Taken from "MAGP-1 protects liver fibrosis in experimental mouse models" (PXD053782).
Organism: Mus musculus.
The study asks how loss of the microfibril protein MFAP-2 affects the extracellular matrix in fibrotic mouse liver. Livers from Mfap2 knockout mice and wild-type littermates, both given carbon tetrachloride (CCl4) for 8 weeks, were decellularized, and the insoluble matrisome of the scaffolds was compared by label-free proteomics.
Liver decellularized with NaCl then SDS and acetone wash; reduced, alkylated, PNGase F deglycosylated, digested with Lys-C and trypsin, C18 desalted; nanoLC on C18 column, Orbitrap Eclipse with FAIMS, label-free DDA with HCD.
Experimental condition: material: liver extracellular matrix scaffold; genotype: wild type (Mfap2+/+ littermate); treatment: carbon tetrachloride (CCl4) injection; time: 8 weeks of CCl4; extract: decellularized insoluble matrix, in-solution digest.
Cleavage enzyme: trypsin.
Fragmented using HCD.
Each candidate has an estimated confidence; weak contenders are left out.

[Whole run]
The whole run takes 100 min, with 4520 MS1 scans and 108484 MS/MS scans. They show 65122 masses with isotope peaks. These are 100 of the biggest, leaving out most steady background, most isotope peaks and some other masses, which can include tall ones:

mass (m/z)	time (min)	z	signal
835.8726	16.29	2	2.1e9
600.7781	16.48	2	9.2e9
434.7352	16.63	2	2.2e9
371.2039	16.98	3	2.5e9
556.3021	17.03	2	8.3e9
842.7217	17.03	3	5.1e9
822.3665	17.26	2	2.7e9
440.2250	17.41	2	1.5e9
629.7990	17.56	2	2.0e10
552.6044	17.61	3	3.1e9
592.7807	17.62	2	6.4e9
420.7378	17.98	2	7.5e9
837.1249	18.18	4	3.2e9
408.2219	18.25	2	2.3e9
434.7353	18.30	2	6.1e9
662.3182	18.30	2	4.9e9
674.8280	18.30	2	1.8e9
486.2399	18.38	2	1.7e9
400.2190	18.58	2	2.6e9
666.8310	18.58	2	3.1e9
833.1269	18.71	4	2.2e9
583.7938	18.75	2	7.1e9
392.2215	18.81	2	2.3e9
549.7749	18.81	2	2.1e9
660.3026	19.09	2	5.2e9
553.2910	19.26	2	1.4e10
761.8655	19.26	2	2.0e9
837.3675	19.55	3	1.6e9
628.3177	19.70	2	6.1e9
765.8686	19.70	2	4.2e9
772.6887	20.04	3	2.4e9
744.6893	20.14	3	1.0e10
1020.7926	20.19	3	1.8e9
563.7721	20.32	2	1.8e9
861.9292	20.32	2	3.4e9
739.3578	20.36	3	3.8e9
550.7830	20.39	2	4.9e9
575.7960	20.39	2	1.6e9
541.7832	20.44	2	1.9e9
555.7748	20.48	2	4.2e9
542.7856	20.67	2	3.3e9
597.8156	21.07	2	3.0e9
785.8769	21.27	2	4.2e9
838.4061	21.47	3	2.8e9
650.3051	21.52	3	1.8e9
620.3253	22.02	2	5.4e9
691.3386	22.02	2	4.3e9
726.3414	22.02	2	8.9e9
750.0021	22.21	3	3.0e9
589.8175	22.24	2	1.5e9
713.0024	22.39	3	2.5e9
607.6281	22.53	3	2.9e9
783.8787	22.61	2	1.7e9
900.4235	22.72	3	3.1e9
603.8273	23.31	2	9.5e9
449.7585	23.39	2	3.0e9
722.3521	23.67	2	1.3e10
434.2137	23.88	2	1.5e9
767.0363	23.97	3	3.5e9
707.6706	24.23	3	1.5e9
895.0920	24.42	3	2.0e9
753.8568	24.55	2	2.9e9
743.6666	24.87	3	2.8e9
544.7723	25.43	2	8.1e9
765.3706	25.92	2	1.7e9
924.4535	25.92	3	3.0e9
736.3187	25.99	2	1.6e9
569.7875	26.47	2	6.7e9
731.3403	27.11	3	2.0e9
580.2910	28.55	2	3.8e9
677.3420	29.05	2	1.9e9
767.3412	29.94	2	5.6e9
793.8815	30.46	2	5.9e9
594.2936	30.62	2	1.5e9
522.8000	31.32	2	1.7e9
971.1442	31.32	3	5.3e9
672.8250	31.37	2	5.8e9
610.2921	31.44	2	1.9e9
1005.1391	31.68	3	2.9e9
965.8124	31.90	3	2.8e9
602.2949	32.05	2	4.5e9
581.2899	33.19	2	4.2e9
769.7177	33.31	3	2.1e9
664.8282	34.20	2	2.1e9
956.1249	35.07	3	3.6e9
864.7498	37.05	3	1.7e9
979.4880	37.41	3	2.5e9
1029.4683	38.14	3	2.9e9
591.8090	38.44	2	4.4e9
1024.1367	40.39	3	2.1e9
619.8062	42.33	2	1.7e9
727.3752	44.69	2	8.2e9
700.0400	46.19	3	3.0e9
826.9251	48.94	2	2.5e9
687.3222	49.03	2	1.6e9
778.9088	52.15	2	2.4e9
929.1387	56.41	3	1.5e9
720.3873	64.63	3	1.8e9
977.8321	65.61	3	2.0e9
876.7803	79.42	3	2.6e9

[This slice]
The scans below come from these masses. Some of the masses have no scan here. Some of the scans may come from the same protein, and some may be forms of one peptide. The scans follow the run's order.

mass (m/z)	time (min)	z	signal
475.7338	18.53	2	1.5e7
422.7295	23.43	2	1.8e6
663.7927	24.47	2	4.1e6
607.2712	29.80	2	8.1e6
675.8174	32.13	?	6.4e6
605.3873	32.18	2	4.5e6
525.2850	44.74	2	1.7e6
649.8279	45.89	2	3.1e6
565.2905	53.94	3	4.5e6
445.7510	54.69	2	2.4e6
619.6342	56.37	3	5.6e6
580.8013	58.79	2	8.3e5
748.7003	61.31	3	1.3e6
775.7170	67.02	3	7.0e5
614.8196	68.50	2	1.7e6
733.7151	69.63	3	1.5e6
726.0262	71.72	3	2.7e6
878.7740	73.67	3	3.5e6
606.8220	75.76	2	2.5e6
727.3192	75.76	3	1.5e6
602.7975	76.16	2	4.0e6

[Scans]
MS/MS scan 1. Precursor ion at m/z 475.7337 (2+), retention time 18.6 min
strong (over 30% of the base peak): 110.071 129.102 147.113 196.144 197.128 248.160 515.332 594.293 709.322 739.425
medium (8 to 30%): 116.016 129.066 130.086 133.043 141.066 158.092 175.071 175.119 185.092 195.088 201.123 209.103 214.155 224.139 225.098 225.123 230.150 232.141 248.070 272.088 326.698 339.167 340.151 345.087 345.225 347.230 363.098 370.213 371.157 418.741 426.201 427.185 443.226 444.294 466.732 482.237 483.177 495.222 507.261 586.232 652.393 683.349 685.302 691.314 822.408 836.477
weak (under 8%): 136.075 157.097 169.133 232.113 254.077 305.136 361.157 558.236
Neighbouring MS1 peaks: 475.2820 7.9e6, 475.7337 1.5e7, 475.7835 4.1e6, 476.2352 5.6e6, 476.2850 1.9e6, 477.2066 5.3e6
Annotation: y1-H2O (129.102), y1-NH3 (130.086), imm. C(cam) (133.043), y1 (147.113), a2 (214.155), b2-H2O (224.139), b2-NH3 (225.123), y2-H2O (230.150), y2 (248.160), b3-H2O (339.167), b3-NH3 (340.151), DSC(cam)-H2O internal (345.087), y3 (347.230), C(cam)VT internal (361.157), DSC(cam) internal (363.098), b4-H2O (426.201), b4-NH3 (427.185), parent-H2O++ (466.732), y4 (507.261), b5-H2O (586.232), y5 (594.293), b6-H2O (685.302), y6-H2O (691.314), y6 (709.322), y7 (822.408)
Assignment: QLDSC(cam)VTK
Confidence in the match: 99%
Other contenders: nothing close
Likely interfering peptide: IPSHAVVAR, charge 2, m/z 475.28; its peaks: y1 (175.119), y3 (345.225), y4 (444.294), y5 (515.332), y6 (652.393), y7 (739.425), y8 (836.477)

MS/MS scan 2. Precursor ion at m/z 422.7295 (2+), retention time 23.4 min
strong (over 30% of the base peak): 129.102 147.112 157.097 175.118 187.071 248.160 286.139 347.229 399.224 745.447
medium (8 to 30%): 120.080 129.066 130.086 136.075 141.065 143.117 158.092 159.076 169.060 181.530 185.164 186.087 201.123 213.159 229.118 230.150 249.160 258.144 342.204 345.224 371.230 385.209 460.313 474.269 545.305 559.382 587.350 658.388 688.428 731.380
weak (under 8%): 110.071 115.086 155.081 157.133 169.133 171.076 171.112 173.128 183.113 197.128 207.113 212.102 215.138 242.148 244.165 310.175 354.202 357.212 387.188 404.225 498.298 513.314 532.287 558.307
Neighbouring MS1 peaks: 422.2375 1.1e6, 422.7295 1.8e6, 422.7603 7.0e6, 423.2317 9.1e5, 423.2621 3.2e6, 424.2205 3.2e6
Annotation: y1-NH3 (158.092), a2 (159.076), b2-H2O (169.060), y1 (175.118), b2 (187.071), y3 (345.224), y4 (474.269), y5 (587.350), y6 (658.388)
Assignment: DAALEAVR
Confidence in the match: 98%
Other contenders: nothing close

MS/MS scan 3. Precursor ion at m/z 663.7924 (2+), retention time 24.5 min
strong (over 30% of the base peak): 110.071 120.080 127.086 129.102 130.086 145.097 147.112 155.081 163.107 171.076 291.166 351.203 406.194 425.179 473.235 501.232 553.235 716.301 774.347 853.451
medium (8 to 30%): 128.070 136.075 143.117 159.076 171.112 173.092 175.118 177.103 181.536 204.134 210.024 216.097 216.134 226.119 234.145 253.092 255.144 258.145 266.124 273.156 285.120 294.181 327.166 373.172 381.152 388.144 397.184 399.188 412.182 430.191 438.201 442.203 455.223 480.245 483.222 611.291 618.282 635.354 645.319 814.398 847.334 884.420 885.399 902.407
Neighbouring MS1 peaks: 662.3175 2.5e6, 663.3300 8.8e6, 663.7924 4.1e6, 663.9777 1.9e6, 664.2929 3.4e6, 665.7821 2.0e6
Annotation: imm. H (110.071), imm. F (120.080), y1-H2O (129.102), y1-NH3 (130.086), imm. Y (136.075), a2 (145.097), y1 (147.112), b2-H2O (155.081), b2 (173.092), y2 (294.181), y3 (351.203), DHQ internal (381.152), a4 (397.184), b4 (425.179), y4 (480.245), b5 (553.235), y5 (611.291), b6 (716.301), y6 (774.347), b7 (847.334), y7 (902.407)
Assignment: TADHQYMEGFK
Confidence in the match: 99%
Other contenders: nothing close

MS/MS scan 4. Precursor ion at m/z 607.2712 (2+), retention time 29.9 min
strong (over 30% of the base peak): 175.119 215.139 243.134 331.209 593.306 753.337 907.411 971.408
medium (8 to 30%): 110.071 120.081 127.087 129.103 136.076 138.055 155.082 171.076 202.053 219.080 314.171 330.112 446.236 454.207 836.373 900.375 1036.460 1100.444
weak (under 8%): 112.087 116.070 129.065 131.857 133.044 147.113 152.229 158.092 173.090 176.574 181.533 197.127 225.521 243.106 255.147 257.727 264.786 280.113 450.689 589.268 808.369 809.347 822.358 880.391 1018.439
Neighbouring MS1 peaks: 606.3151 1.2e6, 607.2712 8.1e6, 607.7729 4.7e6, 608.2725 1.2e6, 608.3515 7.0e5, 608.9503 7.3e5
Annotation: imm. R-NH3 (112.087), imm. F (120.081), imm. C(cam) (133.044), y1-NH3 (158.092), y1 (175.119), a2 (215.139), AM(ox) internal (219.080), b2 (243.134), b3 (314.171), y3 (331.209), y4 (446.236), y7++ (450.689), y5 (593.306), y6 (753.337), y7-CH4SO (836.373), y7 (900.375), y8-CH4SO (907.411), y8 (971.408), y9 (1100.444)
Assignment: LEAM(ox)C(cam)FDGVR
Confidence in the match: 99%
Other contenders: nothing close

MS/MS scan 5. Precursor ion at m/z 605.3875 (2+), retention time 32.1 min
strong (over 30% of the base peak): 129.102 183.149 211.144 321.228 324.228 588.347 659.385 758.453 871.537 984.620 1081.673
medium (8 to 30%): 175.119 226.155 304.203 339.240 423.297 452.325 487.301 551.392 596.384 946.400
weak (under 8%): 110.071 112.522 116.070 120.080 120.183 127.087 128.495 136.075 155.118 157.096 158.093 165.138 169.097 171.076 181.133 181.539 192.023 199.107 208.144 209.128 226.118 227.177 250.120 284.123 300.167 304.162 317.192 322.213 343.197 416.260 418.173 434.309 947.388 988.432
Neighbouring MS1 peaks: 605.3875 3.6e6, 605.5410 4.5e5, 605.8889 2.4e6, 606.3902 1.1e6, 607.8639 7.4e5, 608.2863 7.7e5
Annotation: y1-NH3 (158.093), y1 (175.119), PI-CO internal (183.149), b2-H2O (208.144), b2-NH3 (209.128), PI internal (211.144), b2 (226.155), IL internal (227.177), y3-NH3 (300.167), y3 (317.192), b3-H2O (321.228), b3-NH3 (322.213), PIL internal (324.228), b3 (339.240), VATA internal (343.197), y4 (416.260), PILV internal (423.297), b4-H2O (434.309), b4 (452.325), y5 (487.301), b5 (551.392), y6 (588.347), parent-H2O++ (596.384), y7 (659.385), y8 (758.453), y9 (871.537), y10 (984.620), y11 (1081.673)
Assignment: KPILVATAVAAR
Confidence in the match: 99%
Other contenders: nothing close

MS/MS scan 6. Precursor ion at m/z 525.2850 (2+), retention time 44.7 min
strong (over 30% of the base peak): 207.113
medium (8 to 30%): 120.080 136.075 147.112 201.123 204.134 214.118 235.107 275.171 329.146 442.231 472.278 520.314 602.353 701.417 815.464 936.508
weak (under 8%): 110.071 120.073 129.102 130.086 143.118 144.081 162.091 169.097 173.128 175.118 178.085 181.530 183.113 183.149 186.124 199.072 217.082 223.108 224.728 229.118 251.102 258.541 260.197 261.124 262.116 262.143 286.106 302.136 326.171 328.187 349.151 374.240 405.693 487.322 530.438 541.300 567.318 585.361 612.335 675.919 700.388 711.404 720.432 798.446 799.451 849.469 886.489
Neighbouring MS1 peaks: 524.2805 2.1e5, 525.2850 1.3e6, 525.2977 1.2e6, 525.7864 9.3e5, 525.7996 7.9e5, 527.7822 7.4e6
Annotation: imm. F (120.080), y1-H2O (129.102), y1-NH3 (130.086), y1 (147.112), y2-H2O (186.124), DL-CO internal (201.123), y2 (204.134), a2 (207.113), NV internal (214.118), DL internal (229.118), b2 (235.107), FN internal (262.116), y3 (275.171), VDL internal (328.187), NVD internal (329.146), b3 (349.151), y4 (374.240), NVDL internal (442.231), y5 (487.322), y6 (602.353), y7 (701.417), y8-NH3 (798.446), y8 (815.464)
Assignment: SFNVDLVAGK
Confidence in the match: 99%
Other contenders: nothing close
Likely interfering peptide: YSVDIPLDK, charge 2, m/z 525.28; its peaks: b2 (251.102), y4 (472.278), y5 (585.361), y6 (700.388), y7 (799.451), y8 (886.489)

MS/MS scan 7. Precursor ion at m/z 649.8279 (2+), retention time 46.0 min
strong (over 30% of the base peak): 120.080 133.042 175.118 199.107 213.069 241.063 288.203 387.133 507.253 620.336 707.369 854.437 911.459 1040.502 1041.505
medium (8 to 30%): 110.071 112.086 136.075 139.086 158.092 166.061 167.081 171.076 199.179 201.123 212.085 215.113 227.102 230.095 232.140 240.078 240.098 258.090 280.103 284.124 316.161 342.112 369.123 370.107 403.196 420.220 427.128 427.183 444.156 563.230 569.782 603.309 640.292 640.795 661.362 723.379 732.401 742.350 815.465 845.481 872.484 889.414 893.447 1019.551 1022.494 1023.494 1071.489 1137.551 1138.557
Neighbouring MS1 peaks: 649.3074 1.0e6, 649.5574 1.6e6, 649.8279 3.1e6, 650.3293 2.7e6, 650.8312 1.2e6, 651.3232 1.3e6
Annotation: imm. H (110.071), imm. R-NH3 (112.086), imm. F (120.080), y1-NH3 (158.092), b1 (166.061), y1 (175.118), b2 (280.103), y2 (288.203), b5-H2O (563.230), y7 (815.465), y8 (872.484), y9 (1019.551)
Assignment: (fo)-HNFGPITTDIR
Confidence in the match: 90%
Other contenders: nothing close

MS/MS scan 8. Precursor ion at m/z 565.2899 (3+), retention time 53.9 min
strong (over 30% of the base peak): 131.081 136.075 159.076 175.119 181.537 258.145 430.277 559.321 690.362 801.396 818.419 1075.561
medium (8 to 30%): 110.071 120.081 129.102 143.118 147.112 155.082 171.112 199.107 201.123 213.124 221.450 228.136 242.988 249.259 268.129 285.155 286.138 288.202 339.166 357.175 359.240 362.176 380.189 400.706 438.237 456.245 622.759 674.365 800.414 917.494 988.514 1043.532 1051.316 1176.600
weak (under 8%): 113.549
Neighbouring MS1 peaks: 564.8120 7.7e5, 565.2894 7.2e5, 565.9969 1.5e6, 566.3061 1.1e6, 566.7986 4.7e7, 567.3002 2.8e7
Annotation: a2 (131.081), imm. Y (136.075), AV-CO internal (143.118), b2 (159.076), AV internal (171.112), y1 (175.119), PT internal (199.107), VQ internal (228.136), b3 (258.145), PTS-H2O internal (268.129), PTS internal (286.138), y2 (288.202), PTSA internal (357.175), y3 (359.240), y7-H2O++ (400.706), y4 (430.277), PTSAV internal (456.245), y5 (559.321), y6 (690.362), y7-H2O (800.414), y7-NH3 (801.396), y7 (818.419), y8 (917.494), y9 (988.514), y10 (1075.561), y11 (1176.600)
Assignment: SAVYPTSAVQMEAALR
Confidence in the match: 99%
Other contenders: nothing close

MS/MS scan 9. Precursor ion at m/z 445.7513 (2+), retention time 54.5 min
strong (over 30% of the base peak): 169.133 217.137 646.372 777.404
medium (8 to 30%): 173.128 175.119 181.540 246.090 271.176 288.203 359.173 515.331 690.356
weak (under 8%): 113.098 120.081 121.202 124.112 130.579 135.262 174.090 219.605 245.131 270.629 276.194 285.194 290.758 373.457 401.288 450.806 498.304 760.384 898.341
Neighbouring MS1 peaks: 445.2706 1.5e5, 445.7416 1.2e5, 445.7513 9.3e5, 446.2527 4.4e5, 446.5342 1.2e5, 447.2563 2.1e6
Annotation: y1 (175.119), a2 (217.137), b2 (245.131), MN internal (246.090), y2-NH3 (271.176), y2 (288.203), MNL internal (359.173), y3 (401.288), y4-NH3 (498.304), y4 (515.331), y5 (646.372), y6-NH3 (760.384), y6 (777.404)
Assignment: LMMNLLR
Confidence in the match: 99%
Other contenders: nothing close

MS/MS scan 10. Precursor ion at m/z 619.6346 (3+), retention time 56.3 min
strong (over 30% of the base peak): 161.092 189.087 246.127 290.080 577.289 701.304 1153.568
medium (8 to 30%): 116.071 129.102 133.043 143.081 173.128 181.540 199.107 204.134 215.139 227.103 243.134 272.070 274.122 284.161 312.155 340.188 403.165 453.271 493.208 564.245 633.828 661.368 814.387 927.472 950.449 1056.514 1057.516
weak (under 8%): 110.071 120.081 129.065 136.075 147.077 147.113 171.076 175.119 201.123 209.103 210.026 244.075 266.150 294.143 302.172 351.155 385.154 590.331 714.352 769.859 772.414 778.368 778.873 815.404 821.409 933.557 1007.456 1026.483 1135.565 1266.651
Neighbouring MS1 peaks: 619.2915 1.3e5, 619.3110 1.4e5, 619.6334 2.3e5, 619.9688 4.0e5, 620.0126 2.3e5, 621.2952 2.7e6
Annotation: imm. H (110.071), y1-H2O (129.102), imm. C(cam) (133.043), y1 (147.113), a2 (161.092), b2-H2O (171.076), SI-CO internal (173.128), b2 (189.087), PE-CO internal (199.107), SI internal (201.123), y2 (204.134), HA internal (209.103), IE-CO internal (215.139), PE internal (227.103), IE internal (243.134), C(cam)L-CO internal (246.127), EC(cam)-H2O internal (272.070), C(cam)L internal (274.122), b3-H2O (284.161), EC(cam) internal (290.080), b3 (302.172), LPE internal (340.188), y6++ (351.155), IEC(cam)-H2O internal (385.154), IEC(cam) internal (403.165), LPEL internal (453.271), y4 (493.208), y5 (564.245), y10++ (577.289), PELIH internal (590.331), y11++ (633.828), PELIHA internal (661.368), y6 (701.304), y13-NH3++ (769.859), y13++ (778.368), y13++ isotope (778.873), y7 (814.387), y8 (927.472), y9 (1056.514), y9 isotope (1057.516), y10-H2O (1135.565), y10 (1153.568), y11 (1266.651)
Assignment: TSIEC(cam)LPELIHAC(cam)EGK
Confidence in the match: 99%
Other contenders: nothing close

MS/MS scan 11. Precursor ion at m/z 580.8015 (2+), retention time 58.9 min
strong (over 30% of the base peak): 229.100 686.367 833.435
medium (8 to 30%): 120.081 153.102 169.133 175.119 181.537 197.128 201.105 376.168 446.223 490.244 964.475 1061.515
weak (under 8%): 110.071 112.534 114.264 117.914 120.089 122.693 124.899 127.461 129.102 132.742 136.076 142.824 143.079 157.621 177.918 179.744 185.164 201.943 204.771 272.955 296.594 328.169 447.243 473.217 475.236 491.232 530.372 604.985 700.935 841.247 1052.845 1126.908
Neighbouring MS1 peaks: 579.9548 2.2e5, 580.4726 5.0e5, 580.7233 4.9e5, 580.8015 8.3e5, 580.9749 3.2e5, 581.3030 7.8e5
Annotation: imm. F (120.081), a2 (169.133), y1 (175.119), b2 (197.128), PM-CO internal (201.105), PM internal (229.100), b3 (328.169), y3-NH3 (376.168), a4 (447.243), y4-NH3 (473.217), b4 (475.236), y4 (490.244), y6 (686.367), y7 (833.435), y8 (964.475)
Assignment: VPMFPVPMSR
Confidence in the match: 99%
Other contenders: nothing close

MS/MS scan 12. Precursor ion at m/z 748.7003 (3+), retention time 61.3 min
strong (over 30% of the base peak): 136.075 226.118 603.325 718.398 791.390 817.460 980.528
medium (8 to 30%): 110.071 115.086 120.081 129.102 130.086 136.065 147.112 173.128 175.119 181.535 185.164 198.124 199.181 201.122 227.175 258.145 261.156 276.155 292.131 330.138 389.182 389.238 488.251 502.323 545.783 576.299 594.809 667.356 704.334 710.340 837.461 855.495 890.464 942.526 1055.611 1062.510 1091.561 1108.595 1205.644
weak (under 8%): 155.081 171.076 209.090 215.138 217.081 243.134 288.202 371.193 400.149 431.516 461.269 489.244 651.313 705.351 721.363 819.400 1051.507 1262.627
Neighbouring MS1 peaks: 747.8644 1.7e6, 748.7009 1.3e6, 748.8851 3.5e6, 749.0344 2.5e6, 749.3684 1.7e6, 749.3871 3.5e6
Annotation: y1-H2O (129.102), y1-NH3 (130.086), imm. Y (136.075), y1 (147.112), a2 (199.181), b2 (227.175), SLG internal (258.145), y2 (261.156), y4 (461.269), y5 (576.299), y13-H2O++ (704.334), y7 (791.390), b7 (819.400), y8 (890.464), b9-H2O (1051.507), y10 (1062.510), y12 (1262.627)
Assignment: LIMNPSYYSLGDVSQDSINK
Confidence in the match: 99%
Other contenders: nothing close
Likely interfering peptide: AGYPQYVSEILEK, charge 2, m/z 748.89; its peaks: y2 (276.155), b3 (292.131), b4 (389.182), y3 (389.238), y4 (502.323), y6 (718.398), y8 (980.528), y9 (1108.595), y10 (1205.644)

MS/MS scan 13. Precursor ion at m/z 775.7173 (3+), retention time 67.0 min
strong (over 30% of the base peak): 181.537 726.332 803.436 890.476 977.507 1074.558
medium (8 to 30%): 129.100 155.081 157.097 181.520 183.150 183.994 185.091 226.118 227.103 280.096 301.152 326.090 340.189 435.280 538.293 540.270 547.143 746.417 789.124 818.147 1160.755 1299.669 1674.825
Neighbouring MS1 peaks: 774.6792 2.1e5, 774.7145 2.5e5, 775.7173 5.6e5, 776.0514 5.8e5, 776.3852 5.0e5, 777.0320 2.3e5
Annotation: PG internal (155.081), PS-CO internal (157.097), PS internal (185.091), PGA internal (226.118), PE internal (227.103), b3 (301.152), PEL internal (340.189), PELEA internal (540.270), y6 (746.417), y7 (803.436), y8 (890.476), y9 (977.507), y10 (1074.558), y13 (1299.669)
Assignment: NSVPELEAADPGAPSSGPVDLFR
Confidence in the match: 90%
Other contenders: nothing close

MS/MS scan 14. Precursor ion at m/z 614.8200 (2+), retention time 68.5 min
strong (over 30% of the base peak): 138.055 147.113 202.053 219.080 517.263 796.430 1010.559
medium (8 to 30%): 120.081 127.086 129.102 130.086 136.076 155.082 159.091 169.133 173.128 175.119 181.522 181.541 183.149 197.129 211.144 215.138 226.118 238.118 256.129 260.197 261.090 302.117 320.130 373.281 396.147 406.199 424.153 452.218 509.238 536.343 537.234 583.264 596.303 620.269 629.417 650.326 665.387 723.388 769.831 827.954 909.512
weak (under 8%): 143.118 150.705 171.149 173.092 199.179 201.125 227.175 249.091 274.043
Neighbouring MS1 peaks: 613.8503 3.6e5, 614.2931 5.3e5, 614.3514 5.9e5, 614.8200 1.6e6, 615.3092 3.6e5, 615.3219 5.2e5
Annotation: y1-H2O (129.102), y1-NH3 (130.086), imm. Y (136.076), y1 (147.113), b2-CH4SO (155.082), b2 (219.080), b3-CH4SO (256.129), y2 (260.197), b3-H2O (302.117), b3 (320.130), y3 (373.281), EYL internal (406.199), MEY internal (424.153), y4 (536.343), LMEY internal (537.234), y5 (665.387), y6 (796.430), y7 (909.512), y8 (1010.559)
Assignment: AM(ox)TLMEYLIK
Confidence in the match: 99%
Other contenders: nothing close

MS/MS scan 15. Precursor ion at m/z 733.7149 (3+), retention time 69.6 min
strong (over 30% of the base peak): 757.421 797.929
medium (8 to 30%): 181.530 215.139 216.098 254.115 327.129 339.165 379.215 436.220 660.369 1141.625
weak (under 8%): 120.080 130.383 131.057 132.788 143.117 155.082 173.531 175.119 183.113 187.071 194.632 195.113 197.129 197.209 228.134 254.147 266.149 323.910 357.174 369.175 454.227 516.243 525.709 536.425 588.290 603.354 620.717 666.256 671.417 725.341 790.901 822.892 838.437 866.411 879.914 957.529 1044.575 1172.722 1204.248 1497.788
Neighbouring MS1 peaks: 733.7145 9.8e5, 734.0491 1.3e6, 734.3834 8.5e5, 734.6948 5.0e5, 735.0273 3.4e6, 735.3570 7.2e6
Annotation: imm. F (120.080), PG internal (155.082), y1 (175.119), b2 (187.071), PP internal (195.113), PPA internal (266.149), b4-H2O (327.129), PAST internal (357.174), y7++ (379.215), PPAST internal (454.227), y5 (603.354), y6 (660.369), y7 (757.421), y16++ (797.929), y9 (957.529), y10 (1044.575), y11 (1141.625), y15 (1497.788)
Assignment: ADASLFPPASTPSSLPGLEVSR
Confidence in the match: 90%
Other contenders: nothing close

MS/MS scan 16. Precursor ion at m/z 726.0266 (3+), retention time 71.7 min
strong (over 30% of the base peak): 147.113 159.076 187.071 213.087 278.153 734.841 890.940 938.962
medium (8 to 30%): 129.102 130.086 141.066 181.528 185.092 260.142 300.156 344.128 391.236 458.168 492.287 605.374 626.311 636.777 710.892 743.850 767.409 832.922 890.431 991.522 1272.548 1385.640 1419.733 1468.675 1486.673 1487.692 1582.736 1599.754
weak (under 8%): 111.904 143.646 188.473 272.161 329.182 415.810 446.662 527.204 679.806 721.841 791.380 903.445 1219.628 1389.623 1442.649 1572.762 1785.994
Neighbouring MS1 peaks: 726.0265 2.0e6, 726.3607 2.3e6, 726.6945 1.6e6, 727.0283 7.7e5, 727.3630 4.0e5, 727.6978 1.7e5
Annotation: y1-H2O (129.102), y1-NH3 (130.086), y1 (147.113), a2 (159.076), PD-CO internal (185.092), b2 (187.071), PD internal (213.087), y2-H2O (260.142), a3 (272.161), y2 (278.153), b3 (300.156), PDM internal (344.128), y3 (391.236), PDMN internal (458.168), y4 (492.287), y5 (605.374), y16+++ (626.311), y13++ (767.409), y14++ (832.922), y15++ (890.431), y15++ isotope (890.940), y16++ (938.962), y8 (991.522), y10 (1219.628), y12 (1419.733)
Assignment: GEIPDMNSILDRDDLTIMK
Confidence in the match: 99%
Other contenders: nothing close

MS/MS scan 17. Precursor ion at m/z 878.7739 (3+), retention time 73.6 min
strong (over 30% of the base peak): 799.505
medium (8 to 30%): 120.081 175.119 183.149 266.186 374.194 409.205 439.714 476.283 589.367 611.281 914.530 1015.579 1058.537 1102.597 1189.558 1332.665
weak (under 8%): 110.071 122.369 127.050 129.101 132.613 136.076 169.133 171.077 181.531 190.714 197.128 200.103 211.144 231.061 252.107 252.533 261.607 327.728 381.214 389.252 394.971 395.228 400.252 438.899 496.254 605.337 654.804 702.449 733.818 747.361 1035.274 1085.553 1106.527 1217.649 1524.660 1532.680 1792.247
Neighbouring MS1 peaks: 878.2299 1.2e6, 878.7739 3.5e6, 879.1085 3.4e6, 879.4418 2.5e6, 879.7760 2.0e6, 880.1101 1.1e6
Annotation: imm. H (110.071), PV-CO internal (169.133), a2 (171.077), y1 (175.119), LP-CO internal (183.149), PV internal (197.128), LP internal (211.144), DD internal (231.061), HN internal (252.107), a4 (381.214), y3 (389.252), SLPP internal (395.228), y7++ (400.252), b4 (409.205), y4 (476.283), y5 (589.367), b6 (605.337), y6 (702.449), y7 (799.505), y8 (914.530), y9 (1015.579), b10 (1058.537), y10 (1102.597), b11 (1189.558), y11 (1217.649), y12 (1332.665)
Assignment: (pyro)-QSLPPVTTHNMIDDSTDPILSTIR
Confidence in the match: 99%
Other contenders: nothing close

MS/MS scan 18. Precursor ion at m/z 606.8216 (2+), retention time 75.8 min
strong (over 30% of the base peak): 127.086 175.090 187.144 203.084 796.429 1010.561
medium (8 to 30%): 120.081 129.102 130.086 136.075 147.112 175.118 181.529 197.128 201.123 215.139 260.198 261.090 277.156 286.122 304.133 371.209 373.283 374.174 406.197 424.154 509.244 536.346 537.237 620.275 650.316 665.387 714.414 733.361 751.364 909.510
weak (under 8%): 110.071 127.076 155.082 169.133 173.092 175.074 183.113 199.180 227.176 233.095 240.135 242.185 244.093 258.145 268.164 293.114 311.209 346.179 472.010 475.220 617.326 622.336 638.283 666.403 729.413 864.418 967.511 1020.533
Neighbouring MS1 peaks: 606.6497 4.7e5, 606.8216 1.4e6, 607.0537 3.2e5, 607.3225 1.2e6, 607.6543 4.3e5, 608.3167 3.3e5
Against scan 14, this peptide measures about 16.00 Da lighter. Recurring here: scan 14's y1, y2, y3, y4, y5, y6, y7 and y8. Shifted by that mass: scan 14's b2 to 203.084, b3 to 304.133.
Annotation: y1-H2O (129.102), y1-NH3 (130.086), imm. Y (136.075), y1 (147.112), a2 (175.090), TL-CO internal (187.144), TL-H2O internal (197.128), LI-CO internal (199.180), b2 (203.084), TL internal (215.139), LI internal (227.176), MT internal (233.095), y2-H2O (242.185), y2 (260.198), ME internal (261.090), YL internal (277.156), b3-H2O (286.122), EY internal (293.114), b3 (304.133), MTL internal (346.179), y3 (373.283), LME internal (374.174), EYL internal (406.197), MEY internal (424.154), TLME internal (475.220), y4 (536.346), LMEY internal (537.237), y5 (665.387), y6 (796.429), y7 (909.510), y8 (1010.561)
Assignment: AMTLMEYLIK
Confidence in the match: 99%
Other contenders: nothing close

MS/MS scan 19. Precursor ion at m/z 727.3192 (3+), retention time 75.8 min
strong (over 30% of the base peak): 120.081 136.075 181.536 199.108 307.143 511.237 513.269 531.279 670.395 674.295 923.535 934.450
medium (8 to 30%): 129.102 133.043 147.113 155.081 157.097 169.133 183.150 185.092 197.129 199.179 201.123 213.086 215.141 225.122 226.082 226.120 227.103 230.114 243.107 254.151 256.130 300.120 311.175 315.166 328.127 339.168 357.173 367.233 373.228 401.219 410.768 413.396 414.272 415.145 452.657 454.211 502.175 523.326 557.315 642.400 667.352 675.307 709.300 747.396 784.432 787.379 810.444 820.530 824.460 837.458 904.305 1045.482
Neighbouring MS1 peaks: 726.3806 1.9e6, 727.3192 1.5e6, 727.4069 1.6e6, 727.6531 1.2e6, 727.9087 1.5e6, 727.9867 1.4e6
Annotation: imm. F (120.081), y1-H2O (129.102), imm. C(cam) (133.043), imm. Y (136.075), y1 (147.113), a2 (157.097), b2 (185.092), b3 (300.120), y2 (307.143), b4 (415.145), y3 (454.211), b5 (502.175), y4 (511.237), y5 (674.295), y6 (787.379), b8 (904.305), y7 (934.450), y8-NH3 (1045.482)
Assignment: SPDDSC(cam)NQLTQFLYGFC(cam)K
Confidence in the match: 99%
Other contenders: nothing close

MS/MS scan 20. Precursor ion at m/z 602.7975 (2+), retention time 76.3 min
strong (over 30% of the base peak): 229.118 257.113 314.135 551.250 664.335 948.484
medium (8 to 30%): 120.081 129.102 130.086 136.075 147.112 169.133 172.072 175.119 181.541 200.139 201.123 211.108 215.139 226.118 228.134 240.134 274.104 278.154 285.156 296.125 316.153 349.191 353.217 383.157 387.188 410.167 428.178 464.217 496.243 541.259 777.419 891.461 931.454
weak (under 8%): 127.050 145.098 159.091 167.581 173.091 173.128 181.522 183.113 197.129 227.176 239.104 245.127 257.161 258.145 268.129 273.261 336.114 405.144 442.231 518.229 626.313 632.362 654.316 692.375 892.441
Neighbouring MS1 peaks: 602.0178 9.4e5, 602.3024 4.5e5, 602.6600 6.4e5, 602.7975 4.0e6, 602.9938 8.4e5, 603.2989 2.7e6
Annotation: y1-H2O (129.102), y1-NH3 (130.086), y1 (147.112), GN internal (172.072), IS-CO internal (173.128), IS-H2O internal (183.113), NI-CO internal (200.139), IS internal (201.123), II internal (227.176), NI internal (228.134), a2 (229.118), b2-H2O (239.104), b2 (257.113), SDA internal (274.104), y2 (278.154), IGN internal (285.156), b3-H2O (296.125), b3 (314.135), ISD internal (316.153), y3 (349.191), ISDA internal (387.188), SDAM internal (405.144), b4-H2O (410.167), b4 (428.178), y4 (464.217), b5 (541.259), y5 (551.250), y6 (664.335), y7 (777.419), y8 (891.461), y9-NH3 (931.454), y9 (948.484)
Assignment: (fo)-DIGNIISDAMK
Confidence in the match: 80%
Other contenders: something unlisted (20%)

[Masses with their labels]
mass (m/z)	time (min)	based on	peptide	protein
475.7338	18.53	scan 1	QLDSC(cam)VTK	Fam136a
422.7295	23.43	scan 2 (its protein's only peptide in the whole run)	DAALEAVR	Ctu1 (rests on one peptide)
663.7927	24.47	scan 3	TADHQYMEGFK	Cdc37
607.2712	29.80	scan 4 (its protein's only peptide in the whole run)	LEAM(ox)C(cam)FDGVR	Eif1a (rests on one peptide)
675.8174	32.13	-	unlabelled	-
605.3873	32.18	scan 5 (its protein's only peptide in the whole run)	KPILVATAVAAR	Ddx3y (rests on one peptide)
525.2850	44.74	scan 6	SFNVDLVAGK	Lgals8
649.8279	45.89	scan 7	(fo)-HNFGPITTDIR	Msra
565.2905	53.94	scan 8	SAVYPTSAVQMEAALR	Msra
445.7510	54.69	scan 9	LMMNLLR	Cab39 (or a close relative)
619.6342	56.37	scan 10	TSIEC(cam)LPELIHAC(cam)EGK	Ascc3
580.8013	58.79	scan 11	VPMFPVPMSR	Sec16a
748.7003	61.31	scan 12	LIMNPSYYSLGDVSQDSINK	Ascc3
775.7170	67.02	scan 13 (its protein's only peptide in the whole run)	NSVPELEAADPGAPSSGPVDLFR	Leng1 (rests on one peptide)
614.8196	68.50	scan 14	AM(ox)TLMEYLIK	Epn1
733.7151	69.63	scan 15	ADASLFPPASTPSSLPGLEVSR	Sec16a
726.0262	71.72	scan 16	GEIPDMNSILDRDDLTIMK	Gys2
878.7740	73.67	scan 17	(pyro)-QSLPPVTTHNMIDDSTDPILSTIR	Gys2
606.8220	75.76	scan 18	AMTLMEYLIK	Epn1
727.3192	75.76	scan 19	SPDDSC(cam)NQLTQFLYGFC(cam)K	Gys2
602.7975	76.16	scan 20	(fo)-DIGNIISDAMK (uncertain)	Hspd1, if the peptide is right

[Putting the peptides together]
- Scans 7 and 8: 2 peptides of Mitochondrial peptide methionine sulfoxide reductase (Msra, Q9D6Y7). These scans cover residues 157-172 and 184-194 of its 233 residues.
- Scans 10 and 12: 2 peptides of Activating signal cointegrator 1 complex subunit 3 (Ascc3, E9PZJ8). These scans cover residues 1764-1783 and 1992-2007 of its 2198 residues.
- Scans 11 and 15: 2 peptides of Protein transport protein Sec16A (Sec16a, E9QAT4). These scans cover residues 118-139 and 1980-1989 of its 2357 residues.
- Scans 16, 17 and 19: 3 peptides of Glycogen [starch] synthase, liver (Gys2, Q8VCB3). These scans cover residues 411-429, 438-461 and 559-576 of its 704 residues.